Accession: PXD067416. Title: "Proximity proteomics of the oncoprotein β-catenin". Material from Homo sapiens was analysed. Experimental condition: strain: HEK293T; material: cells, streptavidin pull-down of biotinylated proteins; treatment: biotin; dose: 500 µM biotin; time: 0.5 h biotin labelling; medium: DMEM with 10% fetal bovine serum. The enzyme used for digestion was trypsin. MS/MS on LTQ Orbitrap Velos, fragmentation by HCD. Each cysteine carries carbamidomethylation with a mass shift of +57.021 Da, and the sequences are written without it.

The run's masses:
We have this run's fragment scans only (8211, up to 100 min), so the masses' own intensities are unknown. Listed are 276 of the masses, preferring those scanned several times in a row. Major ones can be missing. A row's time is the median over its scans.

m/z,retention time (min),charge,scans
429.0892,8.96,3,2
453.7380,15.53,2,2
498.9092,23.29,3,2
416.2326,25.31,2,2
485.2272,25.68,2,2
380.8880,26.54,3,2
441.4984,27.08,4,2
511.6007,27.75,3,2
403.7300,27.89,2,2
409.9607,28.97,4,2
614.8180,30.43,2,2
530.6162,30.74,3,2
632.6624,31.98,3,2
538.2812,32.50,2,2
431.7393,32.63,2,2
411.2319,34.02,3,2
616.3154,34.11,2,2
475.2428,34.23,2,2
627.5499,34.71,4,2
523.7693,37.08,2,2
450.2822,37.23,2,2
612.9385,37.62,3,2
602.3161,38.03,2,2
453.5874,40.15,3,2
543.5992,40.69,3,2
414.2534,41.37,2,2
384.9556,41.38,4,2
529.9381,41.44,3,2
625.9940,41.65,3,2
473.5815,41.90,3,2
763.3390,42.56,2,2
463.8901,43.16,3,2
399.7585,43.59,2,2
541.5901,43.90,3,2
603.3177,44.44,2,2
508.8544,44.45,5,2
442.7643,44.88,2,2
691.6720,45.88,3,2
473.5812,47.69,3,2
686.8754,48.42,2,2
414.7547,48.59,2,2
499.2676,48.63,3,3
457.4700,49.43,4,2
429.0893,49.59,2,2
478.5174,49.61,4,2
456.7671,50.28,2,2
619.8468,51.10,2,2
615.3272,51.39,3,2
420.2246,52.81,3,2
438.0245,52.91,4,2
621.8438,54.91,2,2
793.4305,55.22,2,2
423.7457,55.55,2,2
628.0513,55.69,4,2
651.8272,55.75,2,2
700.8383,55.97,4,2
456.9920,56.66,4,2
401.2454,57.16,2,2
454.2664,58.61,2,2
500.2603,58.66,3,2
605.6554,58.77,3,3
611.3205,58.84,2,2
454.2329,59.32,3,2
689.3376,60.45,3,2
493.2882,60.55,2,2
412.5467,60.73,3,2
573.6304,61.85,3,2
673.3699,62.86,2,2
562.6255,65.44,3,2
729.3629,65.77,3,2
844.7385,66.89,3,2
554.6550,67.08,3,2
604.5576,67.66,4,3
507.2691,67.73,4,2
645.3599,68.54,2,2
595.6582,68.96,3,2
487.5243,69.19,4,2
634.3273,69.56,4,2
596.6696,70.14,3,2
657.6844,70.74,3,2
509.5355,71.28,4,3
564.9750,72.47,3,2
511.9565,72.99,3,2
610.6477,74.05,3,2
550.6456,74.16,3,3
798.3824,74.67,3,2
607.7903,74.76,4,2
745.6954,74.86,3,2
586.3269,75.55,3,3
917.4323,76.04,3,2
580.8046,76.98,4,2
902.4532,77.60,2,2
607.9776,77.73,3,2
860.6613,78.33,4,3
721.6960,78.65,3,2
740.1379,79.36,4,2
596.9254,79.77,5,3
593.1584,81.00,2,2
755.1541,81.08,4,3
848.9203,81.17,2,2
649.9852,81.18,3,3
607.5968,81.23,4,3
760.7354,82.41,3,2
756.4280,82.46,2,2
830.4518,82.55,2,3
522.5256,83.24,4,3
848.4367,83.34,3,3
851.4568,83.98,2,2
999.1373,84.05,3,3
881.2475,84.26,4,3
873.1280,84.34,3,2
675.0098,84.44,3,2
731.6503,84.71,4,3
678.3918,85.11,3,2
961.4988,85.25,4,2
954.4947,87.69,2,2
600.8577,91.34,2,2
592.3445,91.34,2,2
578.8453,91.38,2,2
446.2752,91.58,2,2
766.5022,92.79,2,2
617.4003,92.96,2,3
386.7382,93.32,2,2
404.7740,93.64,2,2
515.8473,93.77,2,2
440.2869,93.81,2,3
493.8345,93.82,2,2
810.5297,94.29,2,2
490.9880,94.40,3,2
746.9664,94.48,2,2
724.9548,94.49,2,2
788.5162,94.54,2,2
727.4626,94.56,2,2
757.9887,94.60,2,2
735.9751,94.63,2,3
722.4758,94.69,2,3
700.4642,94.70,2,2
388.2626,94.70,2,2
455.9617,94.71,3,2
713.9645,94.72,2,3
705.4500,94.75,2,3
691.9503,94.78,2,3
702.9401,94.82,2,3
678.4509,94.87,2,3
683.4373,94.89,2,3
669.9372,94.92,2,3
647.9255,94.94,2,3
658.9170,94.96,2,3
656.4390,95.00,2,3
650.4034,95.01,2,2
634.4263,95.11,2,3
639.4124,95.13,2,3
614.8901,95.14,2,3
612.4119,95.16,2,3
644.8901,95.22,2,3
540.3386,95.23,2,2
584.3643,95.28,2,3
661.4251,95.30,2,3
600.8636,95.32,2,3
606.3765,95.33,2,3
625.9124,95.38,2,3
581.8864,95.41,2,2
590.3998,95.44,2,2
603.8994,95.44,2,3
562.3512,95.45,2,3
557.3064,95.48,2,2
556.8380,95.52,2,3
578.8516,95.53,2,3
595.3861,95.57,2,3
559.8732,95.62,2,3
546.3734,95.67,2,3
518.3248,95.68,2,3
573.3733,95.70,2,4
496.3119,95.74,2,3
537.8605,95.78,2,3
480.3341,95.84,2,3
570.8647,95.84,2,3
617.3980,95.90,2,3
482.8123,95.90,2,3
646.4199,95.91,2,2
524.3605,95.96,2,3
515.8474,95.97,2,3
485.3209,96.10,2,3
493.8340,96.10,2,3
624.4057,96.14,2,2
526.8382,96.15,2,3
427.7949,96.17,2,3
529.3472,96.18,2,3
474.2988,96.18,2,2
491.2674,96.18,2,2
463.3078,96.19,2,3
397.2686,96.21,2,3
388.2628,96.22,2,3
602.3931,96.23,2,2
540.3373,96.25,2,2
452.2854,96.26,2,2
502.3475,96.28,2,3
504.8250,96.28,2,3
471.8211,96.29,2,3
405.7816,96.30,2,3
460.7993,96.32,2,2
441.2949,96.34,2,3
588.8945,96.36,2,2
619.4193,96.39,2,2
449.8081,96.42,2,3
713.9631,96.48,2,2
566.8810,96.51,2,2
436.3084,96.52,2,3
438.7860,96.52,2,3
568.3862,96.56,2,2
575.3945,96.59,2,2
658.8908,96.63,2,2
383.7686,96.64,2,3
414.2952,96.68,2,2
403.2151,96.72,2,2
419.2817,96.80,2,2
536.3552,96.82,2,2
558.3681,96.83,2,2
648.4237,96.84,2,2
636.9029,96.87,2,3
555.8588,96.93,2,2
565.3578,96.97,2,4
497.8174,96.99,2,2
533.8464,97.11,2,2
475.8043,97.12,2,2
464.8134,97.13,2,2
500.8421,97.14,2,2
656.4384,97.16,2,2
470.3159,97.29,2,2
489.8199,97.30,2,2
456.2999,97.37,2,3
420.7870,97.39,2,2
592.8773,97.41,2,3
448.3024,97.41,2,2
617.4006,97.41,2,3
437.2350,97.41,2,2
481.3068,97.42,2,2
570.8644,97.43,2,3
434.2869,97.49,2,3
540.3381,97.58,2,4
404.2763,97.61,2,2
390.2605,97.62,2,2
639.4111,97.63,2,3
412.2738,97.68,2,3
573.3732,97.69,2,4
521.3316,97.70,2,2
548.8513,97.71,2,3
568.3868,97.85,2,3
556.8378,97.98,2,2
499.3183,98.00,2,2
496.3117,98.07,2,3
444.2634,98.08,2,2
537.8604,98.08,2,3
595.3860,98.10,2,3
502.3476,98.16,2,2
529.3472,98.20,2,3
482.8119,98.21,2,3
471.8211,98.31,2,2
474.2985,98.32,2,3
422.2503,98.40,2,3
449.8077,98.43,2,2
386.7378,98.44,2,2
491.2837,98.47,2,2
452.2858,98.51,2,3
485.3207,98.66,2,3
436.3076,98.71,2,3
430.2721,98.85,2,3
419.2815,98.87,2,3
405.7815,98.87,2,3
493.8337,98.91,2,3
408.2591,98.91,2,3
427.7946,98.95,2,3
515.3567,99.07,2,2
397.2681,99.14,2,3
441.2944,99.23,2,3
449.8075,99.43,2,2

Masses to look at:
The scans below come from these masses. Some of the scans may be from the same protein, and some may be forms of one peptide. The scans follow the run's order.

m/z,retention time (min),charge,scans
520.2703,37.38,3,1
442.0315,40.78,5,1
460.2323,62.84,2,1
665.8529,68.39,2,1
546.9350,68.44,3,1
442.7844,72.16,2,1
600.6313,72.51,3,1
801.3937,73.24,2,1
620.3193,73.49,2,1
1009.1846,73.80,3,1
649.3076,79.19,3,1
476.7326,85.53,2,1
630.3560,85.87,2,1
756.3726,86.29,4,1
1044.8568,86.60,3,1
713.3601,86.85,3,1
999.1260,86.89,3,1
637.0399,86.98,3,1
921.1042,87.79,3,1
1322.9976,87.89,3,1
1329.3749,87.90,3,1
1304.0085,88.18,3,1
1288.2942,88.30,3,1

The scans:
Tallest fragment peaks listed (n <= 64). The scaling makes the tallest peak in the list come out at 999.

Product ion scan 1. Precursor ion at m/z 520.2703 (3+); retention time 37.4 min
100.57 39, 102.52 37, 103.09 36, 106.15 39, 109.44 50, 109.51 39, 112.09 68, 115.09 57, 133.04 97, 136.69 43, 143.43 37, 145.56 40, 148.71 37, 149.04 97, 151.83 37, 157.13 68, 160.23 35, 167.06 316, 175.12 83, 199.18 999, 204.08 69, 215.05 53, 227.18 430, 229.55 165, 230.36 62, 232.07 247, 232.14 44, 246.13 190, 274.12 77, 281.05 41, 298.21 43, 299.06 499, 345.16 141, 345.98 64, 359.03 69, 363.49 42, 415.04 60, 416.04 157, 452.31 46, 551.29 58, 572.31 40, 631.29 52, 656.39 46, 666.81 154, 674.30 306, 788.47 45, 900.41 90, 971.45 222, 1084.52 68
Candidates:
1) LLACIASRPGQCGR (prob. 90%)
From: Small ribosomal subunit protein eS8 (RPS8, P62241)
Identified fragments: 199.18 = a2, 227.18 = b2, 674.30 = y6, 232.07 = AC internal, 971.45 = y9-NH3, 246.13 = CI-CO internal, 666.81 = y12^2, 345.16 = LAC internal, 133.04 = C(cam) immonium, 900.41 = y8-NH3, 175.12 = y1, 274.12 = CI internal, 204.08 = AC-CO internal, 1084.52 = y10-NH3, 112.09 = R-NH3 immonium, 551.29 = y10^2, 631.29 = y11^2, 232.14 = y2, 298.21 = b3

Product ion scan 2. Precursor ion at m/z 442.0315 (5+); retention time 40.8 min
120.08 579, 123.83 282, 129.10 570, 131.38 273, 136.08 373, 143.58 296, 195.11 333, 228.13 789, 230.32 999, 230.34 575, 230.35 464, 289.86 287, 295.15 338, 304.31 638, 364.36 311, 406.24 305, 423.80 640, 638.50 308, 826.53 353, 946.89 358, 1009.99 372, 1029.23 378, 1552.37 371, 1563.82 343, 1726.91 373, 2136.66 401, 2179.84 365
Candidates: unassigned

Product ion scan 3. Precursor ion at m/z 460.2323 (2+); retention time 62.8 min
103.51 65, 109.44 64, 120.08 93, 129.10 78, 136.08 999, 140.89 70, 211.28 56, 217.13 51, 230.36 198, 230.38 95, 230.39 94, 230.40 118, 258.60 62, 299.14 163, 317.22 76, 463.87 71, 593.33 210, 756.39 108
Candidates:
1) YYFEGIK (prob. 95%)
From: Activator of 90 kDa heat shock protein ATPase homolog 1 (AHSA1, O95433)
Identified fragments: 136.08 = Y immonium, 593.33 = y5, 299.14 = a2, 756.39 = y6, 120.08 = F immonium, 129.10 = y1-H2O, 317.22 = y3

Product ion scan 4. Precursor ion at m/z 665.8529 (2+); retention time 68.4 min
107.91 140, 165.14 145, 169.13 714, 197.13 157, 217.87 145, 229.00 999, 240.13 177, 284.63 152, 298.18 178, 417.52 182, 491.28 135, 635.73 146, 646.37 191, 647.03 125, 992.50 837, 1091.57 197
Candidates:
1) AAPVTGGMGAVLMR (prob. 60%)
From: Protein SON (SON, P18583), if the peptide is right
Identified fragments: 992.50 = y10, 1091.57 = y11, 646.37 = y6, 298.18 = PVT internal, 240.13 = b3

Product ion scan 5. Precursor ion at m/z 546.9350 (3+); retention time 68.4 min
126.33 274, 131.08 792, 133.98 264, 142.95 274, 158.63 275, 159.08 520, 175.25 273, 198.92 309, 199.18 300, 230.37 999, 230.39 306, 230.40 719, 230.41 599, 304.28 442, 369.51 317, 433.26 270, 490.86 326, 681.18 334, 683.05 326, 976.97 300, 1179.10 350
Candidates: unknown

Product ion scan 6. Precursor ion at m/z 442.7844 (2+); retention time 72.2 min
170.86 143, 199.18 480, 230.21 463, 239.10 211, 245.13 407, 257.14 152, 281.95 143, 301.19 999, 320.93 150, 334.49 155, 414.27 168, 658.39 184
Candidates:
1) IIPFLPGK (prob. 90%)
From: SH3 and PX domain-containing protein 2B (SH3PXD2B, A1X283) (or a close relative)
Identified fragments: 301.19 = y3, 199.18 = a2, 245.13 = PF internal, 658.39 = y6, 414.27 = y4

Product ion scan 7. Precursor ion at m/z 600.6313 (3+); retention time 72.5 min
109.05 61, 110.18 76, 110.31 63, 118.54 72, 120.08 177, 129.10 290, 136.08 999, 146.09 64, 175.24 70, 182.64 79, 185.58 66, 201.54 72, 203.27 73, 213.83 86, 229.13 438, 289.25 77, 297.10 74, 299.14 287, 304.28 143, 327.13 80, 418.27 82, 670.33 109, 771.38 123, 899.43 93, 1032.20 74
Candidates:
1) YYFEGIKQTFGYGAR (prob. 90%)
From: Activator of 90 kDa heat shock protein ATPase homolog 1 (AHSA1, O95433)
Identified fragments: 136.08 = Y immonium, 299.14 = a2, 120.08 = F immonium, 771.38 = y7, 670.33 = y6, 899.43 = y8, 327.13 = b2

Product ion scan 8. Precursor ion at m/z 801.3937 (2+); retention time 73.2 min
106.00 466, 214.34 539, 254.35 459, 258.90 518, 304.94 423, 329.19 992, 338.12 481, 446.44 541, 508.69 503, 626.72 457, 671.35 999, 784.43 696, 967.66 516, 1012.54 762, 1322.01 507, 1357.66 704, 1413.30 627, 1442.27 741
Candidates:
1) LMGCQDILENVPGR (prob. 90%)
From: Serine/threonine-protein kinase N2 (PKN2, Q16513)
Identified fragments: 671.35 = y6, 329.19 = y3, 1012.54 = y9, 1357.66 = y12, 784.43 = y7

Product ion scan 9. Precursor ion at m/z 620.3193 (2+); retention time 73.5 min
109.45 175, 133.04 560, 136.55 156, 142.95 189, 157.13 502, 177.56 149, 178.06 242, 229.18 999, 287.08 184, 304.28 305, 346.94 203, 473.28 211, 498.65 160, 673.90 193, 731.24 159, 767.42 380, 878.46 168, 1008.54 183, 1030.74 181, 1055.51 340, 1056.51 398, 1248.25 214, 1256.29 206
Candidates:
1) AICQFFLQGR (prob. 90%)
From: Nucleoporin NUP42 (NUP42, O15504)
Identified fragments: 133.04 = C(cam) immonium, 157.13 = a2, 1056.51 = y8+i, 767.42 = y6, 1055.51 = y8, 473.28 = y4, 878.46 = y7-NH3

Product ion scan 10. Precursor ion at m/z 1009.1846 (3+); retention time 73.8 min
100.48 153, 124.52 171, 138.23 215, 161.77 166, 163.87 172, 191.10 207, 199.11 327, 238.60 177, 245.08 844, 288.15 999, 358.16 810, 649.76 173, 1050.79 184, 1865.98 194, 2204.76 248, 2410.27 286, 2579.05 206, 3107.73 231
Candidates:
1) DEILPTTPISEQKGGKPEPPAMPQPVPTA (prob. 60%)
From: Small ribosomal subunit protein uS3 (RPS3, P23396), if the peptide is right
Identified fragments: 288.15 = y3, 245.08 = b2, 358.16 = b3, 199.11 = PT internal, 191.10 = y2

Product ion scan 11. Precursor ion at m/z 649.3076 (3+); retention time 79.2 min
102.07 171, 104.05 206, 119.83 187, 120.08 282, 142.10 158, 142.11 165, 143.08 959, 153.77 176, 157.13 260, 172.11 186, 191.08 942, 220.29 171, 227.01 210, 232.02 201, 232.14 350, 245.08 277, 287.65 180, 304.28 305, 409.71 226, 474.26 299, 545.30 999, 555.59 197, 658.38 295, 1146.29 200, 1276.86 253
Candidates:
1) SMDELNHDFQALALEGR (prob. 90%)
From: Pumilio homolog 1 (PUM1, Q14671)
Identified fragments: 545.30 = y5, 191.08 = a2, 232.14 = y2, 474.26 = y4, 658.38 = y6, 120.08 = F immonium, 245.08 = DE internal, 104.05 = M immonium

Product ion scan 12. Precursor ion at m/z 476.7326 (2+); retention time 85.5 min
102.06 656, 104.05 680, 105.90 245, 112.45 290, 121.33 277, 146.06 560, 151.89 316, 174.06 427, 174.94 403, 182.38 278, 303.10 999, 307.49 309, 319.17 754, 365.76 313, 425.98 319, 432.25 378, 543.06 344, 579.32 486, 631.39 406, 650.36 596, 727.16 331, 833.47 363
Candidates:
1) (ac)-MEAFLGSR (prob. 99%)
From: Proteasome subunit beta type-4 (PSMB4, P28070)
Identified fragments: 303.10 = b2, 319.17 = y3, 104.05 = M immonium, 102.06 = E immonium, 650.36 = y6, 146.06 = a1, 579.32 = y5, 174.06 = b1, 432.25 = y4

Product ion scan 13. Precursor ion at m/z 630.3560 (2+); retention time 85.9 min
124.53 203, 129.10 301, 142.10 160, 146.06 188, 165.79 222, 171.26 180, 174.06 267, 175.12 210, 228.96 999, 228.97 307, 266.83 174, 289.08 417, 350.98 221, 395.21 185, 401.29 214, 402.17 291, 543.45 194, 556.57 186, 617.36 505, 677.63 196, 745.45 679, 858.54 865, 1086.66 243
Candidates:
1) (ac)-MDILKSEILR (prob. 99%)
From: Pre-mRNA-splicing factor 18 (PRPF18, Q99633)
Identified fragments: 858.54 = y7, 745.45 = y6, 617.36 = y5, 289.08 = b2, 402.17 = b3, 174.06 = b1, 1086.66 = y9, 401.29 = y3, 175.12 = y1, 146.06 = a1

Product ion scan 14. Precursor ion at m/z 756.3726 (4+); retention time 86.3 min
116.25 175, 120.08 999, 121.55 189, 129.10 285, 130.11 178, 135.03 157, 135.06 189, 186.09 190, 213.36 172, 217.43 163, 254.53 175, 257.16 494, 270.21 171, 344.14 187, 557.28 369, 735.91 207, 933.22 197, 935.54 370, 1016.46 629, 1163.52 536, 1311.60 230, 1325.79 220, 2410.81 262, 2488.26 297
Candidates:
1) AGGVGGLRVPAPVTMDSFFFGCELSGHTR (prob. 60%)
From: Nucleoplasmin-3 (NPM3, O75607), if the peptide is right
Identified fragments: 120.08 = F immonium, 1016.46 = y9, 1163.52 = y10, 935.54 = b11, 557.28 = y5, 186.09 = b3

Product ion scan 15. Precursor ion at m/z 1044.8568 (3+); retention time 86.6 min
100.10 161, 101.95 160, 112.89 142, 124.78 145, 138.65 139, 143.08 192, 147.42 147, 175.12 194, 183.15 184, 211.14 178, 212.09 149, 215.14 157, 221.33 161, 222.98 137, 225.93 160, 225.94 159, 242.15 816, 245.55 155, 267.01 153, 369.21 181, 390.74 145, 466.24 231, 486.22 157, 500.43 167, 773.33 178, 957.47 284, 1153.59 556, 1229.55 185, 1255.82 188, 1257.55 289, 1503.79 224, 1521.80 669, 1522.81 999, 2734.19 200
Candidates:
1) AAVIPPMVSCTPCNIPIGTPVSGYALYQR (prob. 90%)
From: Nuclear receptor corepressor 1 (NCOR1, O75376)
Identified fragments: 1522.81 = y14+i, 242.15 = b3, 1521.80 = y14, 1153.59 = y10, 957.47 = y8, 466.24 = y3, 1503.79 = y14-H2O, 175.12 = y1, 143.08 = b2, 369.21 = PIGT internal

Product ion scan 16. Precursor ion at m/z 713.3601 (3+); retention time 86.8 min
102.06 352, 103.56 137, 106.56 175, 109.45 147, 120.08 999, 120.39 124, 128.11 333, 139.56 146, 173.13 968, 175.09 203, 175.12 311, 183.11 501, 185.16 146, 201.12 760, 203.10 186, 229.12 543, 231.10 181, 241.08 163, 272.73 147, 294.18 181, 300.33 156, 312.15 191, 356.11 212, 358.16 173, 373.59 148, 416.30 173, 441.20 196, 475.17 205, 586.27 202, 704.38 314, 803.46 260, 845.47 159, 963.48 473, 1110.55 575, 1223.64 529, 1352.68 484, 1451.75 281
Candidates:
1) VTEEDIVELFCVCGALKR (prob. 99%)
From: Polymerase delta-interacting protein 3 (POLDIP3, Q9BY77)
Identified fragments: 120.08 = F immonium, 173.13 = a2, 201.12 = b2, 1110.55 = y9, 229.12 = DI internal, 1223.64 = y10, 183.11 = b2-H2O, 1352.68 = y11, 963.48 = y8, 102.06 = E immonium, 704.38 = y6, 175.12 = y1, 1451.75 = y12, 803.46 = y7, 475.17 = TEED internal, 441.20 = b4-H2O, 312.15 = b3-H2O, 203.10 = TE-CO internal, 231.10 = TE internal, 358.16 = EDI internal, 416.30 = y3

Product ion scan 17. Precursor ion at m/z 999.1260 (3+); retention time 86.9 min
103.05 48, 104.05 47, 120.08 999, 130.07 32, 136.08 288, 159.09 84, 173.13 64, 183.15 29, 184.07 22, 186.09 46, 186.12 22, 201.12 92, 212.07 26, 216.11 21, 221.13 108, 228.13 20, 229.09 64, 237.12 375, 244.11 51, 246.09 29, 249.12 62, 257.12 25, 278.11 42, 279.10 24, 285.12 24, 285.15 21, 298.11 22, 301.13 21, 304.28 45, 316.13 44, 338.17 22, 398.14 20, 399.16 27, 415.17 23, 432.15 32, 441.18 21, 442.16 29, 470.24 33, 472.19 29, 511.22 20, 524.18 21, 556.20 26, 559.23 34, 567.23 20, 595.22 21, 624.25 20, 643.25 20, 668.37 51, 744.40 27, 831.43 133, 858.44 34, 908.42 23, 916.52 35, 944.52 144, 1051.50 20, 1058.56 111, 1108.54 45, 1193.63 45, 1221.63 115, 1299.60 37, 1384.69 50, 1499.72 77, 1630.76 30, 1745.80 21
Candidates:
1) ISPDRVYINYYDMNAANVGWNNSTFA (prob. 99%)
From: Macrophage migration inhibitory factor (MIF, P14174)
Identified fragments: 120.08 = F immonium, 237.12 = y2, 136.08 = Y immonium, 944.52 = b8, 831.43 = b7, 1221.63 = b10, 1058.56 = b9, 221.13 = TF-CO internal, 201.12 = b2, 159.09 = W immonium, 1499.72 = b12, 229.09 = NN internal, 173.13 = a2, 249.12 = TF internal, 668.37 = b6, 244.11 = GW internal, 1384.69 = b11, 104.05 = M immonium, 186.09 = NA internal, 1193.63 = a10, 316.13 = NNS internal, 278.11 = NY internal, 916.52 = a8, 432.15 = DMNA internal, 1630.76 = b13, 246.09 = MN internal, 442.16 = YYD internal, 472.19 = GWNN internal, 744.40 = PDRVYI internal, 556.20 = NYYD internal, 257.12 = NAA internal, 279.10 = YD internal, 908.42 = b15^2, 415.17 = WNN internal, 298.11 = NNS-H2O internal, 338.17 = y3, 216.11 = GW-CO internal, 441.18 = NYY internal, 301.13 = WN internal, 285.15 = b5^2, 524.18 = YDMN internal, 228.13 = IN internal

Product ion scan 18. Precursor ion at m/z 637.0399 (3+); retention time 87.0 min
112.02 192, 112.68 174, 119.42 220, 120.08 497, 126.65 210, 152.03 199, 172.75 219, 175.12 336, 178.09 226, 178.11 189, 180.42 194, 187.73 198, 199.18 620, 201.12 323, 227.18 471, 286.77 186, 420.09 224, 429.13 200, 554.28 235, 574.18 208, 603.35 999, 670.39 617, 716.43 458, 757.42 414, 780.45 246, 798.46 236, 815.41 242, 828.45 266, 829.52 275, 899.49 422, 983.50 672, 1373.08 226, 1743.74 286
Candidates:
1) IIIEELSLVAASPTLSPR (prob. 90%)
From: Serine/threonine-protein kinase N2 (PKN2, Q16513)
Identified fragments: 199.18 = a2, 670.39 = y6, 227.18 = b2, 899.49 = y9, 757.42 = y7, 175.12 = y1, 828.45 = y8, 780.45 = b7-H2O, 798.46 = b7

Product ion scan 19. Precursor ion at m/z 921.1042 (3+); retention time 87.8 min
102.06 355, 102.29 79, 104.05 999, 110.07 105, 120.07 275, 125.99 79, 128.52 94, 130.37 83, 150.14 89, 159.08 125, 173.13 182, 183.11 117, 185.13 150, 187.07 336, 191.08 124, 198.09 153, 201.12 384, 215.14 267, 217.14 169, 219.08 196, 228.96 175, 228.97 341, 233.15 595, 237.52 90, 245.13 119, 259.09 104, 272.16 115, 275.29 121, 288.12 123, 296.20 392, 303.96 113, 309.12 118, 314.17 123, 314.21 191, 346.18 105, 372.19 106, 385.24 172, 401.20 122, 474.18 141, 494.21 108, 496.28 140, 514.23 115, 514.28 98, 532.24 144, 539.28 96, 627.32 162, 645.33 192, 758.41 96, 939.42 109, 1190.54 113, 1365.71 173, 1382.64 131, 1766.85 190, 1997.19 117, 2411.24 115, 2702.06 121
Candidates:
1) ISLAEMLEDLHISQDATGEEGASMLT (prob. 90%)
From: 60S ribosomal export protein NMD3 (NMD3, Q96D46)
Identified fragments: 104.05 = M immonium, 233.15 = y2, 296.20 = b3-H2O, 201.12 = b2, 102.06 = y1-H2O, 187.07 = DA internal, 120.07 = y1, 215.14 = y2-H2O, 219.08 = SM internal, 645.33 = b6, 314.21 = b3, 1766.85 = b16, 173.13 = a2, 1365.71 = b12, 385.24 = b4, 217.14 = ML-CO internal, 627.32 = b6-H2O, 185.13 = LA internal, 496.28 = b5-H2O, 159.08 = TG internal, 191.08 = SM-CO internal, 314.17 = LAE internal, 288.12 = DAT internal, 401.20 = SLAE internal, 245.13 = ML internal, 183.11 = b2-H2O, 272.16 = SLA internal, 1190.54 = b23-H2O^2, 110.07 = H immonium, 346.18 = y3-H2O, 259.09 = EE internal, 514.28 = b5, 758.41 = b7

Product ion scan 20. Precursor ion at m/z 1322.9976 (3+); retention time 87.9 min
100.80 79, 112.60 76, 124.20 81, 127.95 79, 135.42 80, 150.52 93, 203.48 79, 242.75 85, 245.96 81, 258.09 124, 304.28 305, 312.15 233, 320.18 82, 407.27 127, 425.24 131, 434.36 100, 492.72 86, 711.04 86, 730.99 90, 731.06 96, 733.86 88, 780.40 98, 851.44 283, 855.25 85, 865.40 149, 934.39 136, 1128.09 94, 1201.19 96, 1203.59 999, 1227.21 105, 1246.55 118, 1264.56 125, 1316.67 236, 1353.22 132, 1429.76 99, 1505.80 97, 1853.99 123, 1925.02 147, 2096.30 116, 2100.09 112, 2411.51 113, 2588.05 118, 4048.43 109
Candidates:
1) ESIPCPTESVYPPLVNCVAPVDIILPQITSNMWAR (prob. 60%)
From: Telomere-associated protein RIF1 (RIF1, Q5UIP0), if the peptide is right
Identified fragments: 1203.59 = y10, 1316.67 = y11, 312.15 = b3-H2O, 865.40 = y7, 1925.02 = y17, 425.24 = PVDI internal, 407.27 = PPLV internal, 1853.99 = y16, 1429.76 = y12

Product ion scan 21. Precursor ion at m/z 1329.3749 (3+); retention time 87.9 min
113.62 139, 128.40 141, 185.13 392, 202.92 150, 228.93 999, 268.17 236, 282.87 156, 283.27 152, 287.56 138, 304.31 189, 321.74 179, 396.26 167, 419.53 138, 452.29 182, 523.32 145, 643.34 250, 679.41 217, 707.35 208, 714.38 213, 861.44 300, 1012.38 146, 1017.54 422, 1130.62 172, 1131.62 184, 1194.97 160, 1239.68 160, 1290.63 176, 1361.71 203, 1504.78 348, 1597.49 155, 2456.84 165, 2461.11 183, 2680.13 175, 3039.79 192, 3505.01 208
Candidates:
1) IAAPGIGVWNPAFDVTPHDLITGGIITELGVFAPEELR (prob. 60%)
From: Methylthioribose-1-phosphate isomerase (MRI1, Q9BV20), if the peptide is right
Identified fragments: 1017.54 = y9, 185.13 = b2, 1504.78 = b30-H2O^2, 861.44 = y7, 643.34 = y5, 268.17 = PGI internal, 679.41 = b8, 714.38 = y6, 1131.62 = y21-H2O^2, 1130.62 = y10, 1239.68 = y23^2, 523.32 = b6

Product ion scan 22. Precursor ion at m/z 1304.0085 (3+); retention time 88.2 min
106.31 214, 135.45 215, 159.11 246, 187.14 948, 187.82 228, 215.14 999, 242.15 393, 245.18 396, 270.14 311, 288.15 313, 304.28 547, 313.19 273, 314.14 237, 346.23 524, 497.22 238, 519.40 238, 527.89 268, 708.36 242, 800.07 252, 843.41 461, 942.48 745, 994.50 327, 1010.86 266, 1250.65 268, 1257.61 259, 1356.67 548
Candidates:
1) LSTACPGRVPSMVSTSLNAEALQYLQGYLQAASVTLL (prob. 60%)
From: Exportin-2 (CSE1L, P55060), if the peptide is right
Identified fragments: 942.48 = b9, 1356.67 = b13, 346.23 = y3, 843.41 = b8, 245.18 = y2, 288.15 = VST internal, 270.14 = VST-H2O internal, 313.19 = ALQ internal

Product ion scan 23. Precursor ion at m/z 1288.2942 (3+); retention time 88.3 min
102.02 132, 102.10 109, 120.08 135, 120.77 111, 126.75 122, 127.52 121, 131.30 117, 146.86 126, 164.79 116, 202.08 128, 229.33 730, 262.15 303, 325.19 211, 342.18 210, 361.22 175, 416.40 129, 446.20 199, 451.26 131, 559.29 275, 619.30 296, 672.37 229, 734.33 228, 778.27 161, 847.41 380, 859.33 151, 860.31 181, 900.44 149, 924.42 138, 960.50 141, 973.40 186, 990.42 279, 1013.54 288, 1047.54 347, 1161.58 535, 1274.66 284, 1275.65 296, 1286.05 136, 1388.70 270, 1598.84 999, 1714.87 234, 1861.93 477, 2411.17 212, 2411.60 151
Candidates:
1) VNSDCDSVLPSNFLLGGNIFDPLNLNSLLDEEVSR (prob. 90%)
From: 7SK snRNA methylphosphate capping enzyme (MEPCE, Q7L2J0)
Identified fragments: 1598.84 = y14, 1161.58 = y10, 847.41 = y7, 1047.54 = y9, 262.15 = y2, 619.30 = y5, 1274.66 = y11, 990.42 = b9, 559.29 = PSNFL internal, 1388.70 = y12, 672.37 = PSNFLL internal, 734.33 = y6, 325.19 = PLN internal, 342.18 = NLN internal, 446.20 = PSNF internal, 973.40 = b9-NH3, 860.31 = b8-NH3, 361.22 = y3, 778.27 = b7, 960.50 = y8, 120.08 = F immonium, 202.08 = NS internal

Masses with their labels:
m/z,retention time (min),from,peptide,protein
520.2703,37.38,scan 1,LLACIASRPGQCGR,RPS8
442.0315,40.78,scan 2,unassigned,-
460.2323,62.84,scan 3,YYFEGIK,AHSA1
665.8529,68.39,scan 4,AAPVTGGMGAVLMR (uncertain),"SON, if the peptide is right"
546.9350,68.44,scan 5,unassigned,-
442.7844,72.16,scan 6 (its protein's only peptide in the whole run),IIPFLPGK,SH3PXD2B (or a close relative) (rests on one peptide)
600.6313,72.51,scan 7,YYFEGIKQTFGYGAR,AHSA1
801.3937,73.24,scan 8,LMGCQDILENVPGR,PKN2
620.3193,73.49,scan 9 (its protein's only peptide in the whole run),AICQFFLQGR,NUP42 (rests on one peptide)
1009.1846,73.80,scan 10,DEILPTTPISEQKGGKPEPPAMPQPVPTA (uncertain),"RPS3, if the peptide is right"
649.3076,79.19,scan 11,SMDELNHDFQALALEGR,PUM1
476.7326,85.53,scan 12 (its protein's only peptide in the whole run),(ac)-MEAFLGSR,PSMB4 (rests on one peptide)
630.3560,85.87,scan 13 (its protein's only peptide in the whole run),(ac)-MDILKSEILR,PRPF18 (rests on one peptide)
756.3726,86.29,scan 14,AGGVGGLRVPAPVTMDSFFFGCELSGHTR (uncertain),"NPM3, if the peptide is right"
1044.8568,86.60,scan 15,AAVIPPMVSCTPCNIPIGTPVSGYALYQR,NCOR1
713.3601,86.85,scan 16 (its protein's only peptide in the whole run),VTEEDIVELFCVCGALKR,POLDIP3 (rests on one peptide)
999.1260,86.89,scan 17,ISPDRVYINYYDMNAANVGWNNSTFA,MIF
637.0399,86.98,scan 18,IIIEELSLVAASPTLSPR,PKN2
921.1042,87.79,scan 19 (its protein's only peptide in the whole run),ISLAEMLEDLHISQDATGEEGASMLT,NMD3 (rests on one peptide)
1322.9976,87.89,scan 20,ESIPCPTESVYPPLVNCVAPVDIILPQITSNMWAR (uncertain),"RIF1, if the peptide is right"
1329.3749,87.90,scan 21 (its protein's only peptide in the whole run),IAAPGIGVWNPAFDVTPHDLITGGIITELGVFAPEELR (uncertain),"MRI1, if the peptide is right (rests on one peptide)"
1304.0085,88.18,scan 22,LSTACPGRVPSMVSTSLNAEALQYLQGYLQAASVTLL (uncertain),"CSE1L, if the peptide is right"
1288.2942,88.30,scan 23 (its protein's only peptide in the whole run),VNSDCDSVLPSNFLLGGNIFDPLNLNSLLDEEVSR,MEPCE (rests on one peptide)

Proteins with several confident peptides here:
- Scans 3 and 7: 2 peptides of Activator of 90 kDa heat shock protein ATPase homolog 1 (AHSA1, O95433). These scans cover residues 322-336 of its 338 residues.
- Scans 8 and 18: 2 peptides of Serine/threonine-protein kinase N2 (PKN2, Q16513). These scans cover residues 291-308 and 335-348 of its 984 residues.